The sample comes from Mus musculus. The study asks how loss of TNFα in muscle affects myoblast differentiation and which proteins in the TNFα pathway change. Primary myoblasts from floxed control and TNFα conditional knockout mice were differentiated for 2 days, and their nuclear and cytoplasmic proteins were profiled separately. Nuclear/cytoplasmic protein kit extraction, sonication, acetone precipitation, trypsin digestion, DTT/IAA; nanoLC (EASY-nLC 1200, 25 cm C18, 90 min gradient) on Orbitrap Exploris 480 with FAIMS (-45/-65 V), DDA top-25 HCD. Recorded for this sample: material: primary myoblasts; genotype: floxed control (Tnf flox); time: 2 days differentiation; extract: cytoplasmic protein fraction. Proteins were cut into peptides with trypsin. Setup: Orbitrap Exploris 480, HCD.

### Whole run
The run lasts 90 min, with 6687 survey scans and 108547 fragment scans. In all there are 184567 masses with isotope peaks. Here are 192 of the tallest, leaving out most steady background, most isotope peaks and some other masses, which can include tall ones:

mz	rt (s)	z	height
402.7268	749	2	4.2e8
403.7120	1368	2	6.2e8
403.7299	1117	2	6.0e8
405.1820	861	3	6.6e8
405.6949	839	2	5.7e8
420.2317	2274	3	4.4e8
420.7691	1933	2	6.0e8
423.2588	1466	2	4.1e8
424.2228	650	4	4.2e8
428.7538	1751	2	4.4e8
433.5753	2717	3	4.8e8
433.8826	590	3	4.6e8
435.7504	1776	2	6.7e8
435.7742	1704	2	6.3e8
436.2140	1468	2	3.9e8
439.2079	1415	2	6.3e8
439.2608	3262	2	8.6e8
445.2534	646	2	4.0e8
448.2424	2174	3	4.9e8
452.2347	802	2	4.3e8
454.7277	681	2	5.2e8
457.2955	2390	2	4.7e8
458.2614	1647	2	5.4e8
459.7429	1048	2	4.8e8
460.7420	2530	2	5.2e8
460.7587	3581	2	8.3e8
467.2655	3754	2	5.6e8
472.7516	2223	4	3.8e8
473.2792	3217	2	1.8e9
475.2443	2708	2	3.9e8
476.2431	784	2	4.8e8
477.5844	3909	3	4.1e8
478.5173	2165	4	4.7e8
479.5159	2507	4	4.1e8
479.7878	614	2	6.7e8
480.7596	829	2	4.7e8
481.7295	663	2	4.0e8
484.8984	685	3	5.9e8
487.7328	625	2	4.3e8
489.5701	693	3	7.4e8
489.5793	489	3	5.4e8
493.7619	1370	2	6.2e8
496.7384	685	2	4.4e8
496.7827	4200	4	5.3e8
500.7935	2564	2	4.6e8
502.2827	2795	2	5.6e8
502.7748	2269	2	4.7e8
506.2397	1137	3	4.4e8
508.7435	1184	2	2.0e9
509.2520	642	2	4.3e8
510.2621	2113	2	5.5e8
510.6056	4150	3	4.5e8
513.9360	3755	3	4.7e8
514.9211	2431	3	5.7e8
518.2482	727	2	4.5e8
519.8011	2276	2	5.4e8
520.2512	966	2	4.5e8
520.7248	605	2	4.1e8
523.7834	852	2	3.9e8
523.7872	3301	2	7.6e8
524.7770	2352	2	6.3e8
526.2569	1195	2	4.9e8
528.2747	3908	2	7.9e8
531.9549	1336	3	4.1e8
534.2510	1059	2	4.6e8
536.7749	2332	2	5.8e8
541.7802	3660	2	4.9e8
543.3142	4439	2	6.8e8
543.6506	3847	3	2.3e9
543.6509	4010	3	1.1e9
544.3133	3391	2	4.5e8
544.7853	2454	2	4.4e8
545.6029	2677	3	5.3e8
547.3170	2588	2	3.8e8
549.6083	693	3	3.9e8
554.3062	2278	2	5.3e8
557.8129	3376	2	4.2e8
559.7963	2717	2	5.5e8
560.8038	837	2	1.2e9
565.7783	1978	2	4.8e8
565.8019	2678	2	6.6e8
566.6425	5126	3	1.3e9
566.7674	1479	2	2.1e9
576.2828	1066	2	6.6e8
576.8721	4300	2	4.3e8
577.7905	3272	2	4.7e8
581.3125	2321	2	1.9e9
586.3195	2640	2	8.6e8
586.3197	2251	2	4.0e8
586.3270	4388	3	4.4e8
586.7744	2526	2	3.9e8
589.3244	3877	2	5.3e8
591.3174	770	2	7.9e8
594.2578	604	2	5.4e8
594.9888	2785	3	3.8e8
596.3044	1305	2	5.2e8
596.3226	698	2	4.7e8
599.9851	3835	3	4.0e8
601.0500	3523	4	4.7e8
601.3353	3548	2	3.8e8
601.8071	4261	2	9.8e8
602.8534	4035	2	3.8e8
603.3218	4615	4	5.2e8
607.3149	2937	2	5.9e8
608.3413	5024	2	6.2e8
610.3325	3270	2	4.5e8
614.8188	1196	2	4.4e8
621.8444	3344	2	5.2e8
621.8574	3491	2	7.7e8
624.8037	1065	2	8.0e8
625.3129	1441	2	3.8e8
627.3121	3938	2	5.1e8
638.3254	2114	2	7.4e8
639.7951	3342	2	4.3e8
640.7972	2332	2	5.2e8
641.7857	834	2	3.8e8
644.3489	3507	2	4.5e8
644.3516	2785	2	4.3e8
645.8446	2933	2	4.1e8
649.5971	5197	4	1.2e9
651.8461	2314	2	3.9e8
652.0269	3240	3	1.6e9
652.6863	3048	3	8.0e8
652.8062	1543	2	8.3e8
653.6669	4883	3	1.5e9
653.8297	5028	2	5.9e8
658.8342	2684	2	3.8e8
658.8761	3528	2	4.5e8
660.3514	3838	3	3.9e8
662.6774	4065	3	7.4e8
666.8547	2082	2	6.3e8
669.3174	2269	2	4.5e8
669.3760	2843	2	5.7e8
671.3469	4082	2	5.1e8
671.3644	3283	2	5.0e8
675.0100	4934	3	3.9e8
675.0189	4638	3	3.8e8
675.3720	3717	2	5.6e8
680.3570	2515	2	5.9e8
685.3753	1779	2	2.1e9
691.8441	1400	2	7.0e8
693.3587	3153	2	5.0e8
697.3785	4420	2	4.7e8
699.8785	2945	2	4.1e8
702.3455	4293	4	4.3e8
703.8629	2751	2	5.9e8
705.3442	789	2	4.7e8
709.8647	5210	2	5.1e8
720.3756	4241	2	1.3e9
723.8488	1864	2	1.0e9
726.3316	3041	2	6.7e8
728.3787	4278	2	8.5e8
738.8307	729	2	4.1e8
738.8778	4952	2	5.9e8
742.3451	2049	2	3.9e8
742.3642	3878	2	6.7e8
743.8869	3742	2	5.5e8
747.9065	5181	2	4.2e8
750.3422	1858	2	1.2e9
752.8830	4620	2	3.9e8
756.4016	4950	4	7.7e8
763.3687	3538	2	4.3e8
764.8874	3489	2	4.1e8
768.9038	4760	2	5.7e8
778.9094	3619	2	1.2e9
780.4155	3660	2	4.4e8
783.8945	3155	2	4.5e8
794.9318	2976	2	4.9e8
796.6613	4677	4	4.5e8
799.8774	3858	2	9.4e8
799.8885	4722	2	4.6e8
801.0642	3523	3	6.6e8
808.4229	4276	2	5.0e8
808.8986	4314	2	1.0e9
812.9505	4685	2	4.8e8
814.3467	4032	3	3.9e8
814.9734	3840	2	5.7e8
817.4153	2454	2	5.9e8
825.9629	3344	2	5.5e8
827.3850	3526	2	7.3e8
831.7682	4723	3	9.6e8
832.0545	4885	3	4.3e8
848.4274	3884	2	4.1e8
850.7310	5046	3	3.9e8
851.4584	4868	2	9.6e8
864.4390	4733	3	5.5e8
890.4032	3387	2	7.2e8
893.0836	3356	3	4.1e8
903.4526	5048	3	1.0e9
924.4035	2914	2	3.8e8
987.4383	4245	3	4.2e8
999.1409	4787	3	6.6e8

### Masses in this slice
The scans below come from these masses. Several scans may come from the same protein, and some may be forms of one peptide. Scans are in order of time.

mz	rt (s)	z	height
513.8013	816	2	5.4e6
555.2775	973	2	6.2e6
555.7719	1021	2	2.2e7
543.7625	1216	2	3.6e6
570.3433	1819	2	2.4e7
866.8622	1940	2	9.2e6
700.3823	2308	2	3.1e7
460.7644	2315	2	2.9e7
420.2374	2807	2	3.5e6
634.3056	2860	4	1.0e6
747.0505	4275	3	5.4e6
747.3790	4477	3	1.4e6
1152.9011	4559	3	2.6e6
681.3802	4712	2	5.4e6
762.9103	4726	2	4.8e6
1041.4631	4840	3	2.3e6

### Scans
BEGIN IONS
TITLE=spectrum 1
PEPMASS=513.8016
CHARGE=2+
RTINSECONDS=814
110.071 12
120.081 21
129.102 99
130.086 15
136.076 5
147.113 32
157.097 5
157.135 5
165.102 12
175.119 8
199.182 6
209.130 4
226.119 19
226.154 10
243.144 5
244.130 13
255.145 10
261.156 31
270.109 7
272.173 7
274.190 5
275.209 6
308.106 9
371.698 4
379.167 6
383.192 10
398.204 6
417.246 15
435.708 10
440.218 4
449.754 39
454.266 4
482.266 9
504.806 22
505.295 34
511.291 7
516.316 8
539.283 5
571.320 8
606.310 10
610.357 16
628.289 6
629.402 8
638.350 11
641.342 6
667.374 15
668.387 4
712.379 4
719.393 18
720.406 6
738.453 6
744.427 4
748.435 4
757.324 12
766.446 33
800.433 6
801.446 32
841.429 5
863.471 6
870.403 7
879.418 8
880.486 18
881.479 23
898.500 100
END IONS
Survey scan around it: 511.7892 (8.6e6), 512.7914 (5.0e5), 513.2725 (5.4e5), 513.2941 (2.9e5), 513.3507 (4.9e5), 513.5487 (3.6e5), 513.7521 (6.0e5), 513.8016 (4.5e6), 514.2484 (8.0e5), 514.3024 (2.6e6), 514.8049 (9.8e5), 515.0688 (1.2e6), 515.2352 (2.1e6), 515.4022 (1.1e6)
ID: KPGDLVGVNK (secure, 99%)
Fragment ions: y1-H2O 129.102, y1-NH3 130.086, y1 147.113, int. VG 157.097, b2-NH3 209.130, b2 226.154, y2-H2O 243.144, y2-NH3 244.130, y2 261.156, int. PGD 270.109, int. PGDL 383.192, b4 398.204, y4 417.246, y9²⁺ 449.754, b5 511.291, y5 516.316, int. PGDLVG 539.283, b6 610.357, y6 629.402, b7 667.374, a8 738.453, y7 744.427, b8-H2O 748.435, b8 766.446, y8 801.446, b9-NH3 863.471, b9 880.486, y9-NH3 881.479, y9 898.500

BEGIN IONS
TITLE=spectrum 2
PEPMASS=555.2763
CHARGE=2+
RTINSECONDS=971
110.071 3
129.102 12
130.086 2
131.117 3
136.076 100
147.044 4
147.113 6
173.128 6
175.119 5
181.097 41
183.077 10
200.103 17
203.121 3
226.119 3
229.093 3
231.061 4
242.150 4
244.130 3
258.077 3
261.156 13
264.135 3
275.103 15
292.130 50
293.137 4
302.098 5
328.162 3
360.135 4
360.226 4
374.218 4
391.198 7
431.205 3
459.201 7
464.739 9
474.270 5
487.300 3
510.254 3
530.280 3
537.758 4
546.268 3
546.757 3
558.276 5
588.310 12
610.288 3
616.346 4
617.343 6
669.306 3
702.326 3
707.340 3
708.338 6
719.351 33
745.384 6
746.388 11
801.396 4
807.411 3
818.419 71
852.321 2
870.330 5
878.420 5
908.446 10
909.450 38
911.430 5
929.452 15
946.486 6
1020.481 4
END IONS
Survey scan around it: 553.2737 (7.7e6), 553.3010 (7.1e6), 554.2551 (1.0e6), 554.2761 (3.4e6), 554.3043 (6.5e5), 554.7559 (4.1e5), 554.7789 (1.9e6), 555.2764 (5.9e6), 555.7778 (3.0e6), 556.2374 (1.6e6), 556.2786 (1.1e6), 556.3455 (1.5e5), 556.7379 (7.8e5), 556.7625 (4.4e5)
ID: YQVMNNVNK (secure, 99%)
Fragment ions: y1-H2O 129.102, y1-NH3 130.086, immonium Y 136.076, y1 147.113, int. NN 229.093, y2-NH3 244.130, y2 261.156, a2 264.135, b2-NH3 275.103, b2 292.130, int. NNV 328.162, int. MNN 360.135, y3 360.226, b3 391.198, int. VMNN 459.201, y4 474.270, parent-H2O²⁺ 546.268, parent-NH3²⁺ 546.757, y5 588.310, y6-NH3 702.326, y6 719.351, y7-NH3 801.396, y7 818.419, y8-NH3 929.452, y8 946.486

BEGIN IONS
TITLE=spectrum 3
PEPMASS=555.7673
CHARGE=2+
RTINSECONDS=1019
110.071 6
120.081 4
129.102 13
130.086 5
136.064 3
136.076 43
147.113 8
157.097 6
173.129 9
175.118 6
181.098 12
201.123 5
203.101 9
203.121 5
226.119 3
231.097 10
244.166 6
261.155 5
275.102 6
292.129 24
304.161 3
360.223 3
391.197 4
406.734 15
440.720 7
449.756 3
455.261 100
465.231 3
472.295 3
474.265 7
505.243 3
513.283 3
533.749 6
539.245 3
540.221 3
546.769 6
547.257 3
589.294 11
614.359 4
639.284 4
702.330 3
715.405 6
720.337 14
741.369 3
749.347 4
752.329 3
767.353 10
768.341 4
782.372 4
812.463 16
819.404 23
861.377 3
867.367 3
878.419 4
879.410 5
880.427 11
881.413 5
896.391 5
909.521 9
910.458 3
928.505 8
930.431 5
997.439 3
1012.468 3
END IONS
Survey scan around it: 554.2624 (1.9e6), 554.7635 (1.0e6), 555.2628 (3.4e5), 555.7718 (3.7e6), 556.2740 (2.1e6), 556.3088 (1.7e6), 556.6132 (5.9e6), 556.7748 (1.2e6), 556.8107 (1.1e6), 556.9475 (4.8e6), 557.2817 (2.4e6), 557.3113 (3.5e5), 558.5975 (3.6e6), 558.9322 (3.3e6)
Against scan 2, this peptide measures about 0.98 Da heavier. Recurring here: scan 2's b2, b3, y1, y2, y3 and y4. Moved by the same mass: scan 2's y5 to 589.294, y6 to 720.337, y7 to 819.404.
ID: YQVMN[Deamidated]NVNK (probable, 95%)
Fragment ions: y1-H2O 129.102, y1-NH3 130.086, immonium Y 136.076, y1 147.113, y2 261.155, b2-NH3 275.102, b2 292.129, y3 360.223, b3 391.197, y4 474.265, parent-NH3²⁺ 547.257, y5 589.294, y6 720.337, y7 819.404, y8-NH3 930.431

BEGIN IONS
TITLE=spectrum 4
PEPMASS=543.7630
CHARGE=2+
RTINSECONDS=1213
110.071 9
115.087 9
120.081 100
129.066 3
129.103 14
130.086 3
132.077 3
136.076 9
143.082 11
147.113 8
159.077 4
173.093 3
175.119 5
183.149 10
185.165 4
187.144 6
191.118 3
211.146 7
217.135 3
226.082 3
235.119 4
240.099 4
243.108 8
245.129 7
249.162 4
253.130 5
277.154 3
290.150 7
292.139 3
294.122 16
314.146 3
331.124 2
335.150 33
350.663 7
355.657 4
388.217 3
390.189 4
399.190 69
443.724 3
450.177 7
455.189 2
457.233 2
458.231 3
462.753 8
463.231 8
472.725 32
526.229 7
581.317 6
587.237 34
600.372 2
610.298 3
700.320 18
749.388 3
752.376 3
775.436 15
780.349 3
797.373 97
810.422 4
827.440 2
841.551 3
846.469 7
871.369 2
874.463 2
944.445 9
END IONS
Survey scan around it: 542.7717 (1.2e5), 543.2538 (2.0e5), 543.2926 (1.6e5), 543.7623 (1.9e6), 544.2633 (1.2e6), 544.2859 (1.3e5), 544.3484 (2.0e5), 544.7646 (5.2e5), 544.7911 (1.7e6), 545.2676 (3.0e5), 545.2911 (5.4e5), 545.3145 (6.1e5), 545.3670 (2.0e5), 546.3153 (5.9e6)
ID: AAFPLHDC[Carbamidomethyl]R (secure, 99%)
Fragment ions: immonium H 110.071, a2 115.087, immonium F 120.081, b2 143.082, y1 175.119, int. PL-CO 183.149, int. PL 211.146, int. FP-CO 217.135, int. FP 245.129, b3 290.150, y4²⁺ 294.122, y2 335.150, y5²⁺ 350.663, y6-H2O²⁺ 390.189, y6²⁺ 399.190, y3 450.177, int. PLHD 463.231, y7²⁺ 472.725, y4 587.237, y5 700.320, b7 752.376, y6-NH3 780.349, y6 797.373, y7 944.445

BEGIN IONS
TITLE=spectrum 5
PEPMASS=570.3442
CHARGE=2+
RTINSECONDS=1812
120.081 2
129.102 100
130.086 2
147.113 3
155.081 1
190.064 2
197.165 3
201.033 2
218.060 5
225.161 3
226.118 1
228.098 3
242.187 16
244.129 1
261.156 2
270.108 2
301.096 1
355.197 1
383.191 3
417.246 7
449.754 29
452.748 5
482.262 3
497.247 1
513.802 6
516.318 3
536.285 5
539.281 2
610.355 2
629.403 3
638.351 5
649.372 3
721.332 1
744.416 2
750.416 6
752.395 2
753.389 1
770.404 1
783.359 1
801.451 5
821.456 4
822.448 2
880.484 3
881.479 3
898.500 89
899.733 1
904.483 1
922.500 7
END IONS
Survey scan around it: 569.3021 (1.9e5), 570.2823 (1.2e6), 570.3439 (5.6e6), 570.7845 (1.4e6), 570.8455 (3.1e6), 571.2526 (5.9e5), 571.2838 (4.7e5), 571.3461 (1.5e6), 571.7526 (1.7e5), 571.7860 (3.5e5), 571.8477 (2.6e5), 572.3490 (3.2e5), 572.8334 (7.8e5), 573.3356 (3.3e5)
Against scan 1, this peptide measures about 113.09 Da heavier. Shared peaks include scan 1's y1, y2, y4, y5, y6, y8, y9 and y9²⁺.
ID: LKPGDLVGVNK (secure, 99%)
Fragment ions: y1-H2O 129.102, y1-NH3 130.086, y1 147.113, int. PG 155.081, b2-NH3 225.161, b2 242.187, y2-NH3 244.129, y2 261.156, int. PGD 270.108, int. PGDL 383.191, y4 417.246, y9²⁺ 449.754, int. PGDLV 482.262, y10²⁺ 513.802, y5 516.318, int. PGDLVG 539.281, y6 629.403, y8 801.451, y9-H2O 880.484, y9-NH3 881.479, y9 898.500
Probable second peptide in the scan: GC[Carbamidomethyl]TATLGNFAK [z=2] - b2 218.060, y5 536.285, y7 750.416, y8 821.456, y9 922.500

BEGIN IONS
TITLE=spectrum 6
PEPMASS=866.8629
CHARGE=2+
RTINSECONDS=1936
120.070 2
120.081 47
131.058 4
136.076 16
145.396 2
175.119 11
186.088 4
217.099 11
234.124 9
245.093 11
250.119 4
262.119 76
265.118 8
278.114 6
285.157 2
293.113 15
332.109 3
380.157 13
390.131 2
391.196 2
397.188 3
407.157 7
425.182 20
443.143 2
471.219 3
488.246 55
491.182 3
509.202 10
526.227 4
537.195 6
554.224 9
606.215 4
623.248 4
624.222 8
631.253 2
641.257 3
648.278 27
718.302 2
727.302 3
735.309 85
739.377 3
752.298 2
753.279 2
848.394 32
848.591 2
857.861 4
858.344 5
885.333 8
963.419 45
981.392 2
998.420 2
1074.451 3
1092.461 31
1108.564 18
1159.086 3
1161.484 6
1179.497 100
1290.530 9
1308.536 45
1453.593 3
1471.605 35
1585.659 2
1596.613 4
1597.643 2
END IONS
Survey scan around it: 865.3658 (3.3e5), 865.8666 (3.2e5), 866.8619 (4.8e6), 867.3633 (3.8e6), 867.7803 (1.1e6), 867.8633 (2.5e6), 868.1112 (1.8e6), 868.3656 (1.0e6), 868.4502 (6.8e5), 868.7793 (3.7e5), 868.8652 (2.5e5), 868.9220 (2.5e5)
ID: FNYESEDISC[Carbamidomethyl]PSER (secure, 99%)
Fragment ions: immonium F 120.081, immonium Y 136.076, y1 175.119, a2 234.124, b2-NH3 245.093, int. NY-CO 250.119, b2 262.119, int. YE-CO 265.118, int. NY 278.114, int. YE 293.113, int. SED 332.109, y3 391.196, a3 397.188, int. NYE 407.157, b3 425.182, y4-NH3 471.219, y4 488.246, a4 526.227, b4-NH3 537.195, b4 554.224, b5-H2O 623.248, y5-NH3 631.253, b5 641.257, y5 648.278, y12-H2O²⁺ 727.302, y6 735.309, b6-NH3 753.279, y7 848.394, parent-H2O²⁺ 857.861, parent-NH3²⁺ 858.344, b7 885.333, y8 963.419, b8-NH3 981.392, b8 998.420, y9-H2O 1074.451, y9 1092.461, y10-H2O 1161.484, y10 1179.497, y11-H2O 1290.530, y11 1308.536, y12-H2O 1453.593, y12 1471.605

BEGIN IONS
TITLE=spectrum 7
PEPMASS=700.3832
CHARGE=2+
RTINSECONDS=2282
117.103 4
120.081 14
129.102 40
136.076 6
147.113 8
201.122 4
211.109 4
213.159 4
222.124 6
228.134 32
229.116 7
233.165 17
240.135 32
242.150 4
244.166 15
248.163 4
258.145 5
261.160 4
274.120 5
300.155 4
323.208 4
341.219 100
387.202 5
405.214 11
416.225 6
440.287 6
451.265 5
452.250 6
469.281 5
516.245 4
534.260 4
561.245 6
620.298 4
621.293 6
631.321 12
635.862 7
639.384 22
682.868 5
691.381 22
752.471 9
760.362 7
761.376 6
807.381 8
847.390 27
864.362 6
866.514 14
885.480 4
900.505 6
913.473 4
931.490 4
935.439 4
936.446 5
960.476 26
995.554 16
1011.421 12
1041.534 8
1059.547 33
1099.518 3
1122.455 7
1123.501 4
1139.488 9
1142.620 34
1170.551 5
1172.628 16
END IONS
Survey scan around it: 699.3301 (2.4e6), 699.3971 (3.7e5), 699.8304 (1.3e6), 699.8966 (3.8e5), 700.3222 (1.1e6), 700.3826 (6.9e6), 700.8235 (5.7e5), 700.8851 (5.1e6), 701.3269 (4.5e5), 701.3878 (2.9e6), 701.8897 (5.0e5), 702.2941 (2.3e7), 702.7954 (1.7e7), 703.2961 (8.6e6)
ID: EKFENLGIQPPK (secure, 99%)
Fragment ions: immonium F 120.081, y1-H2O 129.102, y1 147.113, int. NL 228.134, b2-H2O 240.135, int. IQ 242.150, y2 244.166, b2 258.145, y3-H2O 323.208, y3 341.219, b3-H2O 387.202, b3 405.214, y4-H2O 451.265, y4-NH3 452.250, y4 469.281, b4-H2O 516.245, b4 534.260, y11²⁺ 635.862, y6 639.384, parent-H2O²⁺ 691.381, y7 752.471, y8 866.514, b8-H2O 913.473, b8 931.490, y9 995.554, b9-H2O 1041.534, b9 1059.547, y10 1142.620

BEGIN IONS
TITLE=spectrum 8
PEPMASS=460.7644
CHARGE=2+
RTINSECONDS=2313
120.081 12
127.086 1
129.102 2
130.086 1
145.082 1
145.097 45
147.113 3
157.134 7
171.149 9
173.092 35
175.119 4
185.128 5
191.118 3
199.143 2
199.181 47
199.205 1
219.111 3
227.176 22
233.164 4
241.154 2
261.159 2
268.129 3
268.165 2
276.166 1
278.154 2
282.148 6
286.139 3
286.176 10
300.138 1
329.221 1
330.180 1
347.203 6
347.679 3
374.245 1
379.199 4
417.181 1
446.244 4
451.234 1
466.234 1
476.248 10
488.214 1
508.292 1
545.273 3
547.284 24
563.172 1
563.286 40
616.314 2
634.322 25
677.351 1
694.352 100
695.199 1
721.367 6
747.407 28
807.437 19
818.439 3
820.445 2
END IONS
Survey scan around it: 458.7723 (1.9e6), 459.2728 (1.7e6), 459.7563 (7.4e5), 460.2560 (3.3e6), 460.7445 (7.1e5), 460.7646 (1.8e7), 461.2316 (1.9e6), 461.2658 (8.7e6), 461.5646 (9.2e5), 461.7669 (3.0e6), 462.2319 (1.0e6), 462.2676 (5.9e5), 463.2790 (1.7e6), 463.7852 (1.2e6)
ID: ILFAEATR (secure, 99%)
Fragment ions: immonium F 120.081, int. AT-CO 145.097, int. AT 173.092, y1 175.119, int. FA-CO 191.118, a2 199.181, int. FA 219.111, b2 227.176, int. LF-CO 233.164, int. LF 261.159, y2 276.166, y3-NH3 330.180, y3 347.203, y6²⁺ 347.679, b3 374.245, y4 476.248, y5 547.284, y6 694.352, y7 807.437

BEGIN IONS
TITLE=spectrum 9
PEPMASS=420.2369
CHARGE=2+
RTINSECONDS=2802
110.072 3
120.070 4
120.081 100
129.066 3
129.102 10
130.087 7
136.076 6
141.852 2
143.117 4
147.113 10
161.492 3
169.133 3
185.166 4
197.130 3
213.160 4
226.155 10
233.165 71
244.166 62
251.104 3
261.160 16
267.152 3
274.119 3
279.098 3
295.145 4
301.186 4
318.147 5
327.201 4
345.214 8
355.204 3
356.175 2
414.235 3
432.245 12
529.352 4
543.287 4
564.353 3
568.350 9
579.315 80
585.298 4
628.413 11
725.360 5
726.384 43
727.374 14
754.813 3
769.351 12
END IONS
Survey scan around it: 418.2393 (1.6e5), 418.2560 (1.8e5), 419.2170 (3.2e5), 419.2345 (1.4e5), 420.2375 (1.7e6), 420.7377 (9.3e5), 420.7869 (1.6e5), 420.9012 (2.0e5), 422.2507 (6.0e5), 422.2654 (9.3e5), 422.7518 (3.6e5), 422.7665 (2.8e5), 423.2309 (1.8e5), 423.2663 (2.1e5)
ID: LFFSTPK (secure, 99%)
Fragment ions: immonium F 120.081, y1-H2O 129.102, y1-NH3 130.087, y1 147.113, y2-H2O 226.155, a2 233.165, y2 244.166, b2 261.160, int. FF-CO 267.152, int. FF 295.145, y3-H2O 327.201, y3 345.214, y4-H2O 414.235, y4 432.245, y5 579.315, y6 726.384

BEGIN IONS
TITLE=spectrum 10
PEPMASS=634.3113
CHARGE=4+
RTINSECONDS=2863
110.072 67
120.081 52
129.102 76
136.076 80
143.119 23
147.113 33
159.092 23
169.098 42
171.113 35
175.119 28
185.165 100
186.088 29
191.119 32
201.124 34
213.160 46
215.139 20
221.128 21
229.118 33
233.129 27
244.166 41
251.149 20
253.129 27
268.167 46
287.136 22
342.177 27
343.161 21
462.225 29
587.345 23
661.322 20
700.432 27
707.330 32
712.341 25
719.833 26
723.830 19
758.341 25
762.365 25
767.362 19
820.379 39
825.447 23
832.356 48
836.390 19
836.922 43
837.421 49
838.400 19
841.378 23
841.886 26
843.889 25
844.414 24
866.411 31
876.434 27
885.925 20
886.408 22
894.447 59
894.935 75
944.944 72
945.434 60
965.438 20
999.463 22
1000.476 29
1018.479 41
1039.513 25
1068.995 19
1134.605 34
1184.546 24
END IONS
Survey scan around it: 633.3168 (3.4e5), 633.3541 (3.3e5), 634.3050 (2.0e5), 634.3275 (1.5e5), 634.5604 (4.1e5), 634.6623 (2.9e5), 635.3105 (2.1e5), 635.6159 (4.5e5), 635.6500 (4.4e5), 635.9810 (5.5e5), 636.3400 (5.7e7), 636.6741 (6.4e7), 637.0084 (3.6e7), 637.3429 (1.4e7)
ID: IVANTFTTYTTHTDGDIHELER (probable, 90%)
Fragment ions: immonium H 110.072, immonium F 120.081, immonium Y 136.076, y1 175.119, a2 185.165, b2 213.160, y2-NH3 287.136, y5²⁺ 342.177, y11²⁺ 661.322, y13²⁺ 762.365, y14²⁺ 843.889, y7-NH3 894.447, y16²⁺ 944.944, y17²⁺ 1018.479, y18²⁺ 1068.995, y10 1184.546

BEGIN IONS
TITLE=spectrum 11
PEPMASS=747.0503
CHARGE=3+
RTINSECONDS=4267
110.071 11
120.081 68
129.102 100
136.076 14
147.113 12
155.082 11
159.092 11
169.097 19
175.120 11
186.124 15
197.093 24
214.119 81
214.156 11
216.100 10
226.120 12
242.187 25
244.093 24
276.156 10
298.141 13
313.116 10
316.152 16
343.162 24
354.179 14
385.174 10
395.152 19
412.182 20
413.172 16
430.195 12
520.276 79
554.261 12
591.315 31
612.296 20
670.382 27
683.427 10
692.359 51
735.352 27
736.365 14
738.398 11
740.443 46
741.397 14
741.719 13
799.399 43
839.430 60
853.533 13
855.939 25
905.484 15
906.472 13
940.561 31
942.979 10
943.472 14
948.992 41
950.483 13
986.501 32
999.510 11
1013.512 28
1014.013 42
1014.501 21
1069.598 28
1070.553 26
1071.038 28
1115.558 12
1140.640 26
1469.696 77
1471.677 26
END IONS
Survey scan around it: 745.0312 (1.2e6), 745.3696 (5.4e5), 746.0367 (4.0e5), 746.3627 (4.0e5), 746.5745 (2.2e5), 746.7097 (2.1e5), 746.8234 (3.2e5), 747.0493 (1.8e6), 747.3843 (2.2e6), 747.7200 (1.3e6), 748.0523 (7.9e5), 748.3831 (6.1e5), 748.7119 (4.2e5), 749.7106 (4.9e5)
ID: VNESVIKPEQEFFTAPFEK (secure, 99%)
Fragment ions: immonium F 120.081, y1-H2O 129.102, y1 147.113, int. AP 169.097, a2 186.124, b2-NH3 197.093, b2 214.119, int. NE-CO 216.100, int. IK 242.187, int. NE 244.093, y2 276.156, int. ESV-H2O 298.141, int. ESV 316.152, b3 343.162, b4-H2O 412.182, b4-NH3 413.172, b4 430.195, y4 520.276, y5 591.315, y6 692.359, y12²⁺ 735.352, y13²⁺ 799.399, y7 839.430, y14²⁺ 855.939, y15²⁺ 905.484, y16²⁺ 948.992, y8 986.501, y17²⁺ 1013.512, y17²⁺ isotope 1014.013, y12 1469.696

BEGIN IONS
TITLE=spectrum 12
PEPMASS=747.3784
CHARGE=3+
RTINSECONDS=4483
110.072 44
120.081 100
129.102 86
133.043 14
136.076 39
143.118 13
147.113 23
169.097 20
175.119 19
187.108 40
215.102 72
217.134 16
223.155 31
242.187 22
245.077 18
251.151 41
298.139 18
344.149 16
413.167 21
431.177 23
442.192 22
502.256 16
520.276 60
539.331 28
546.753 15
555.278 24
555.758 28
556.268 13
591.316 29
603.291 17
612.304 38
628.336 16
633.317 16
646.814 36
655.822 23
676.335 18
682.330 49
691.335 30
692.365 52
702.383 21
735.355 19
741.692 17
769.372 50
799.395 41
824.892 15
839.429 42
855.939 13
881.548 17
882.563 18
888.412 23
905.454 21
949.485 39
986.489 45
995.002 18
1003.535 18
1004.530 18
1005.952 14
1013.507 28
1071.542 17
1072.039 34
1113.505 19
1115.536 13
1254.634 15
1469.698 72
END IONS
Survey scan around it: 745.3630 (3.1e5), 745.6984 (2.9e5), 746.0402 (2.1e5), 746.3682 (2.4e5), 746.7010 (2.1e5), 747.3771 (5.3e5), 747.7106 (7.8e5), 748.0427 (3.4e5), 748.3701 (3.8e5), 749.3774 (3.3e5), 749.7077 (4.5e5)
Against scan 11, this peptide measures about 0.98 Da heavier. Shared peaks include scan 11's y6, y7, y8, y12, y12²⁺, y13²⁺, y14²⁺ and y17²⁺. Shifted by that mass: that scan's b2 to 215.102, b3 to 344.149, b4 to 431.177.
ID: VN[Deamidated]ESVIKPEQEFFTAPFEK (secure, 98%)
Fragment ions: immonium F 120.081, y1-H2O 129.102, y1 147.113, int. AP 169.097, a2 187.108, b2 215.102, int. IK 242.187, int. N[Deamidated]E 245.077, b3 344.149, b4-H2O 413.167, b4 431.177, y4 520.276, y5 591.316, y6 692.365, y12²⁺ 735.355, parent-NH3³⁺ 741.692, y13²⁺ 799.395, y7 839.429, y14²⁺ 855.939, y8 986.489, y17²⁺ 1013.507, y9 1115.536, b11 1254.634, y12 1469.698

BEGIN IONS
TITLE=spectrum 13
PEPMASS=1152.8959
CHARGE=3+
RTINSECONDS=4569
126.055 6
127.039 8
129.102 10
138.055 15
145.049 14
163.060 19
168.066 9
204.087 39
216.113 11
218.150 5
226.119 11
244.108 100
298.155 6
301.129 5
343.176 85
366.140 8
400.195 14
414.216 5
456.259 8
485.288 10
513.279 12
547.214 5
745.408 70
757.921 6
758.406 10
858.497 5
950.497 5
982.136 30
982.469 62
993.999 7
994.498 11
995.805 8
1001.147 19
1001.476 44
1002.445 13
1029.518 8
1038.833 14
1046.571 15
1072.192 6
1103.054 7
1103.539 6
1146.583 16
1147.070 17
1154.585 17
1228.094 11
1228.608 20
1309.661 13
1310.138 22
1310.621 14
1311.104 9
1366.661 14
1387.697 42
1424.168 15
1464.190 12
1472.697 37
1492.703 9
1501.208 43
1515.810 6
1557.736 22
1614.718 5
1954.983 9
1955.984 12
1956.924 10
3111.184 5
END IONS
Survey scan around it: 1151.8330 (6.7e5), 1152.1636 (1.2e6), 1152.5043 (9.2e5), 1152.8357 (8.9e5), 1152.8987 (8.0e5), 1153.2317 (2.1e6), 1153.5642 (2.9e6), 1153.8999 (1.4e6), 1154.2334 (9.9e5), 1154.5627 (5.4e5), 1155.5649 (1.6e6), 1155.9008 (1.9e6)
ID: GWVLGPN[Deamidated]NYYSFASQQQKPEDSTIPSTELAK (favoured, 75%); or GWVLGPNN[Deamidated]YYSFASQQQKPEDSTIPSTELAK (outside chance, 5%)
Positional isomers that this scan does not fully resolve.
Fragment ions, assuming the first: y1-H2O 129.102, a2 216.113, y2 218.150, b2 244.108, b3 343.176, b4 456.259, a5 485.288, b5 513.279, y7 745.408, y14²⁺ 758.406, y8 858.497, y17²⁺ 950.497, y18²⁺ 993.999, y18²⁺ isotope 994.498, y19²⁺ 1029.518, y28³⁺ 1038.833, y10 1046.571, y20²⁺ 1103.054, y21²⁺ 1146.583, y22²⁺ 1228.094, y24²⁺ 1366.661, y13 1387.697, y25²⁺ 1424.168, y26-NH3²⁺ 1464.190, y26²⁺ 1472.697, y27-NH3²⁺ 1492.703, y27²⁺ 1501.208, y14 1515.810, y28²⁺ 1557.736

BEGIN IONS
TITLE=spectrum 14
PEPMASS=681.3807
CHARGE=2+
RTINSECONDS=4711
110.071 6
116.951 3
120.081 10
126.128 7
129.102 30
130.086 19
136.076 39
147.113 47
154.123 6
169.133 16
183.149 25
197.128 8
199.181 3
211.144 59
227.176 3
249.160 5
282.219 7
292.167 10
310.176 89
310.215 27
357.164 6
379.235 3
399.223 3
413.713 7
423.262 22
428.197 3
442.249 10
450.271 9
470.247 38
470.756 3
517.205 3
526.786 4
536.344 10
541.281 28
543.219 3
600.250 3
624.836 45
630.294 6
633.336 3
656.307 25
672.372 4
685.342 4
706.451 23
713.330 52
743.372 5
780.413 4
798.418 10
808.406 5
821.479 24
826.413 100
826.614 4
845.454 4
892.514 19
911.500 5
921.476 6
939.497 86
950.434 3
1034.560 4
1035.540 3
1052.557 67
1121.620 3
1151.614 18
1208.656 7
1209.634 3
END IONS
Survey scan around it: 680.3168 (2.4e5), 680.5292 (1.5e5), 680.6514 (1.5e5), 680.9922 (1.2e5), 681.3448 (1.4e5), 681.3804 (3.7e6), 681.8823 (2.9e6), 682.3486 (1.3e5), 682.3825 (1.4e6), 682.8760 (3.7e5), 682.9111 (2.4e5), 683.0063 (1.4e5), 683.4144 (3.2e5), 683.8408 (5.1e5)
ID: KYFGKSLDLYK (uncertain, 55%); or KYFGKSDLLYK (outside chance, 15%)
The peaks leave doubt about the order of one residue pair.
Fragment ions, assuming the first: immonium F 120.081, y1-H2O 129.102, y1-NH3 130.086, immonium Y 136.076, y1 147.113, b2 292.167, y2 310.176, y3 423.262, b8²⁺ 470.247, b9²⁺ 526.786, parent-H2O²⁺ 672.372, a8 911.500, b8-H2O 921.476, b8 939.497, b9-H2O 1034.560, b9-NH3 1035.540, b9 1052.557

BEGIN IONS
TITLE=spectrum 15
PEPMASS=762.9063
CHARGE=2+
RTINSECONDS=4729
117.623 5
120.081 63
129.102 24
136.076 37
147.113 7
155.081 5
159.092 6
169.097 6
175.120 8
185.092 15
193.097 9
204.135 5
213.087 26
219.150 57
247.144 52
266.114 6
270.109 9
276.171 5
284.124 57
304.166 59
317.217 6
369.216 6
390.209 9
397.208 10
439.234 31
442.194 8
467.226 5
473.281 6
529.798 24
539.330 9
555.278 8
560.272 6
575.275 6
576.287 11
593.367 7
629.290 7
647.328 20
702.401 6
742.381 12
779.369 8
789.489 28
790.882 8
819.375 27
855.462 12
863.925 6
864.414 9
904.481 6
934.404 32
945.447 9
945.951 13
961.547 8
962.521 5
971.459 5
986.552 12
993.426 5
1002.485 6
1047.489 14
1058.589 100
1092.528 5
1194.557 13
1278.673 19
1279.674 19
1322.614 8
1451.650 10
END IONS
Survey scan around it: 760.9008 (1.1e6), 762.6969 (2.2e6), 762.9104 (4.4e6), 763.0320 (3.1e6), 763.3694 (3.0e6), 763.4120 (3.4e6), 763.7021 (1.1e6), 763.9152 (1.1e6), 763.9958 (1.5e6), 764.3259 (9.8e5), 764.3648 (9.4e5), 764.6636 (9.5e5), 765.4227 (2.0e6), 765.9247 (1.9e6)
ID: FVGYPGDPVYLLGK (secure, 99%)
Fragment ions: immonium F 120.081, y1-H2O 129.102, immonium Y 136.076, y1 147.113, int. PG 155.081, int. DP-CO 185.092, y2 204.135, int. DP 213.087, a2 219.150, b2 247.144, int. PGD 270.109, a3 276.171, b3 304.166, y3 317.217, a4 439.234, b4 467.226, y10²⁺ 529.798, y5 593.367, int. PGDPVY 629.290, y7 789.489, y10 1058.589, y12 1278.673, y12 isotope 1279.674

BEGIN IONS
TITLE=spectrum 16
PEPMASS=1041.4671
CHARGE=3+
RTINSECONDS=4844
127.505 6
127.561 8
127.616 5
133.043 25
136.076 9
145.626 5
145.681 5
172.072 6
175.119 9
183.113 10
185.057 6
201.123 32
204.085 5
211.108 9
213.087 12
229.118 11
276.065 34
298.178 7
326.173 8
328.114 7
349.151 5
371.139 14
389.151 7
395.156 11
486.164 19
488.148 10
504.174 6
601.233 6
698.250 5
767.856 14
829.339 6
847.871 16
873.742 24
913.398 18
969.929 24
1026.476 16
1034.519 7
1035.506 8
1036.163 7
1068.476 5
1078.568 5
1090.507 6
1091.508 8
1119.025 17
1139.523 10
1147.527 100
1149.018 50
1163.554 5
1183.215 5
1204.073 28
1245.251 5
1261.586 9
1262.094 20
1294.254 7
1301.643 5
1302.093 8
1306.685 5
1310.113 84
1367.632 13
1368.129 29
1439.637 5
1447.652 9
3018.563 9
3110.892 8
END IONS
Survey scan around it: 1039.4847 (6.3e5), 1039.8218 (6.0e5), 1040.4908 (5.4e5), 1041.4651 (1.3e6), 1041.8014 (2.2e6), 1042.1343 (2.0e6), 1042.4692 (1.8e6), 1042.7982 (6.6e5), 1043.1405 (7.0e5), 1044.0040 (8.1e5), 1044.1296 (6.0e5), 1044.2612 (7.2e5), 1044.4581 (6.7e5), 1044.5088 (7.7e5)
ID: EVC[Carbamidomethyl]DPDIGGQILMC[Carbamidomethyl]PQC[Carbamidomethyl]DRLC[Carbamidomethyl]PFWR (secure, 99%)
Fragment ions: immonium C(cam) 133.043, y1 175.119, a2 201.123, b2-H2O 211.108, int. DP 213.087, b2 229.118, int. C[Carbamidomethyl]D 276.065, int. PDI 326.173, int. DPD 328.114, b3-H2O 371.139, b3 389.151, b4-H2O 486.164, int. C[Carbamidomethyl]DPD 488.148, b4 504.174, b5 601.233, b6-H2O 698.250, y11²⁺ 767.856, b7 829.339, y12²⁺ 847.871, y13²⁺ 913.398, y14²⁺ 969.929, y15²⁺ 1026.476, y16²⁺ 1090.507, y17²⁺ 1119.025, y18²⁺ 1147.527, y19²⁺ 1204.073, y20²⁺ 1261.586, y20²⁺ isotope 1262.094, y21²⁺ 1310.113, y22²⁺ 1367.632, y22²⁺ isotope 1368.129, y23²⁺ 1447.652

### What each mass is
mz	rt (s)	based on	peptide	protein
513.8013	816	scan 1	KPGDLVGVNK	Psmc3
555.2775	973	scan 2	YQVMNNVNK	Ano6
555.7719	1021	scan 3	YQVMN[Deamidated]NVNK	Ano6
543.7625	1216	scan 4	AAFPLHDC[Carbamidomethyl]R	Ano6
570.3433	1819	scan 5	LKPGDLVGVNK	Psmc3
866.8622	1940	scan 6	FNYESEDISC[Carbamidomethyl]PSER	Ano6
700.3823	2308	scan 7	EKFENLGIQPPK	Psmc3
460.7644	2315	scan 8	ILFAEATR	Psmd8
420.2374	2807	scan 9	LFFSTPK	Psmd8
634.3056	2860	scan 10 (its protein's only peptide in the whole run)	IVANTFTTYTTHTDGDIHELER	Nfxl1 (rests on one peptide)
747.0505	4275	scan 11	VNESVIKPEQEFFTAPFEK	Ano6
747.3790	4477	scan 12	VN[Deamidated]ESVIKPEQEFFTAPFEK	Ano6
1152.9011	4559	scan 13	GWVLGPN[Deamidated]NYYSFASQQQKPEDSTIPSTELAK (uncertain)	Psmd8, if the peptide is right
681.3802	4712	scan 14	KYFGKSLDLYK (uncertain)	Rnaset2b, if the peptide is right
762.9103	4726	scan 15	FVGYPGDPVYLLGK	Ano6
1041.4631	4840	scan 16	EVC[Carbamidomethyl]DPDIGGQILMC[Carbamidomethyl]PQC[Carbamidomethyl]DRLC[Carbamidomethyl]PFWR	Ano6

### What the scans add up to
- Scans 1, 5 and 7: 3 peptides of 26S proteasome regulatory subunit 6A (Psmc3, O88685). These scans cover residues 148-158 and 213-224 of its 442 residues.
- Scans 2, 3, 4, 6, 11, 12, 15 and 16: 6 peptides of Anoctamin-6 (Ano6, Q6P9J9). These scans cover residues 171-189, 222-230, 244-266, 336-360 and 577-590 of its 911 residues.
- Scans 8 and 9: 2 peptides of 26S proteasome non-ATPase regulatory subunit 8 (Psmd8, Q9CX56). These scans cover residues 285-292 and 294-300 of its 353 residues. Scan 13 may belong here too.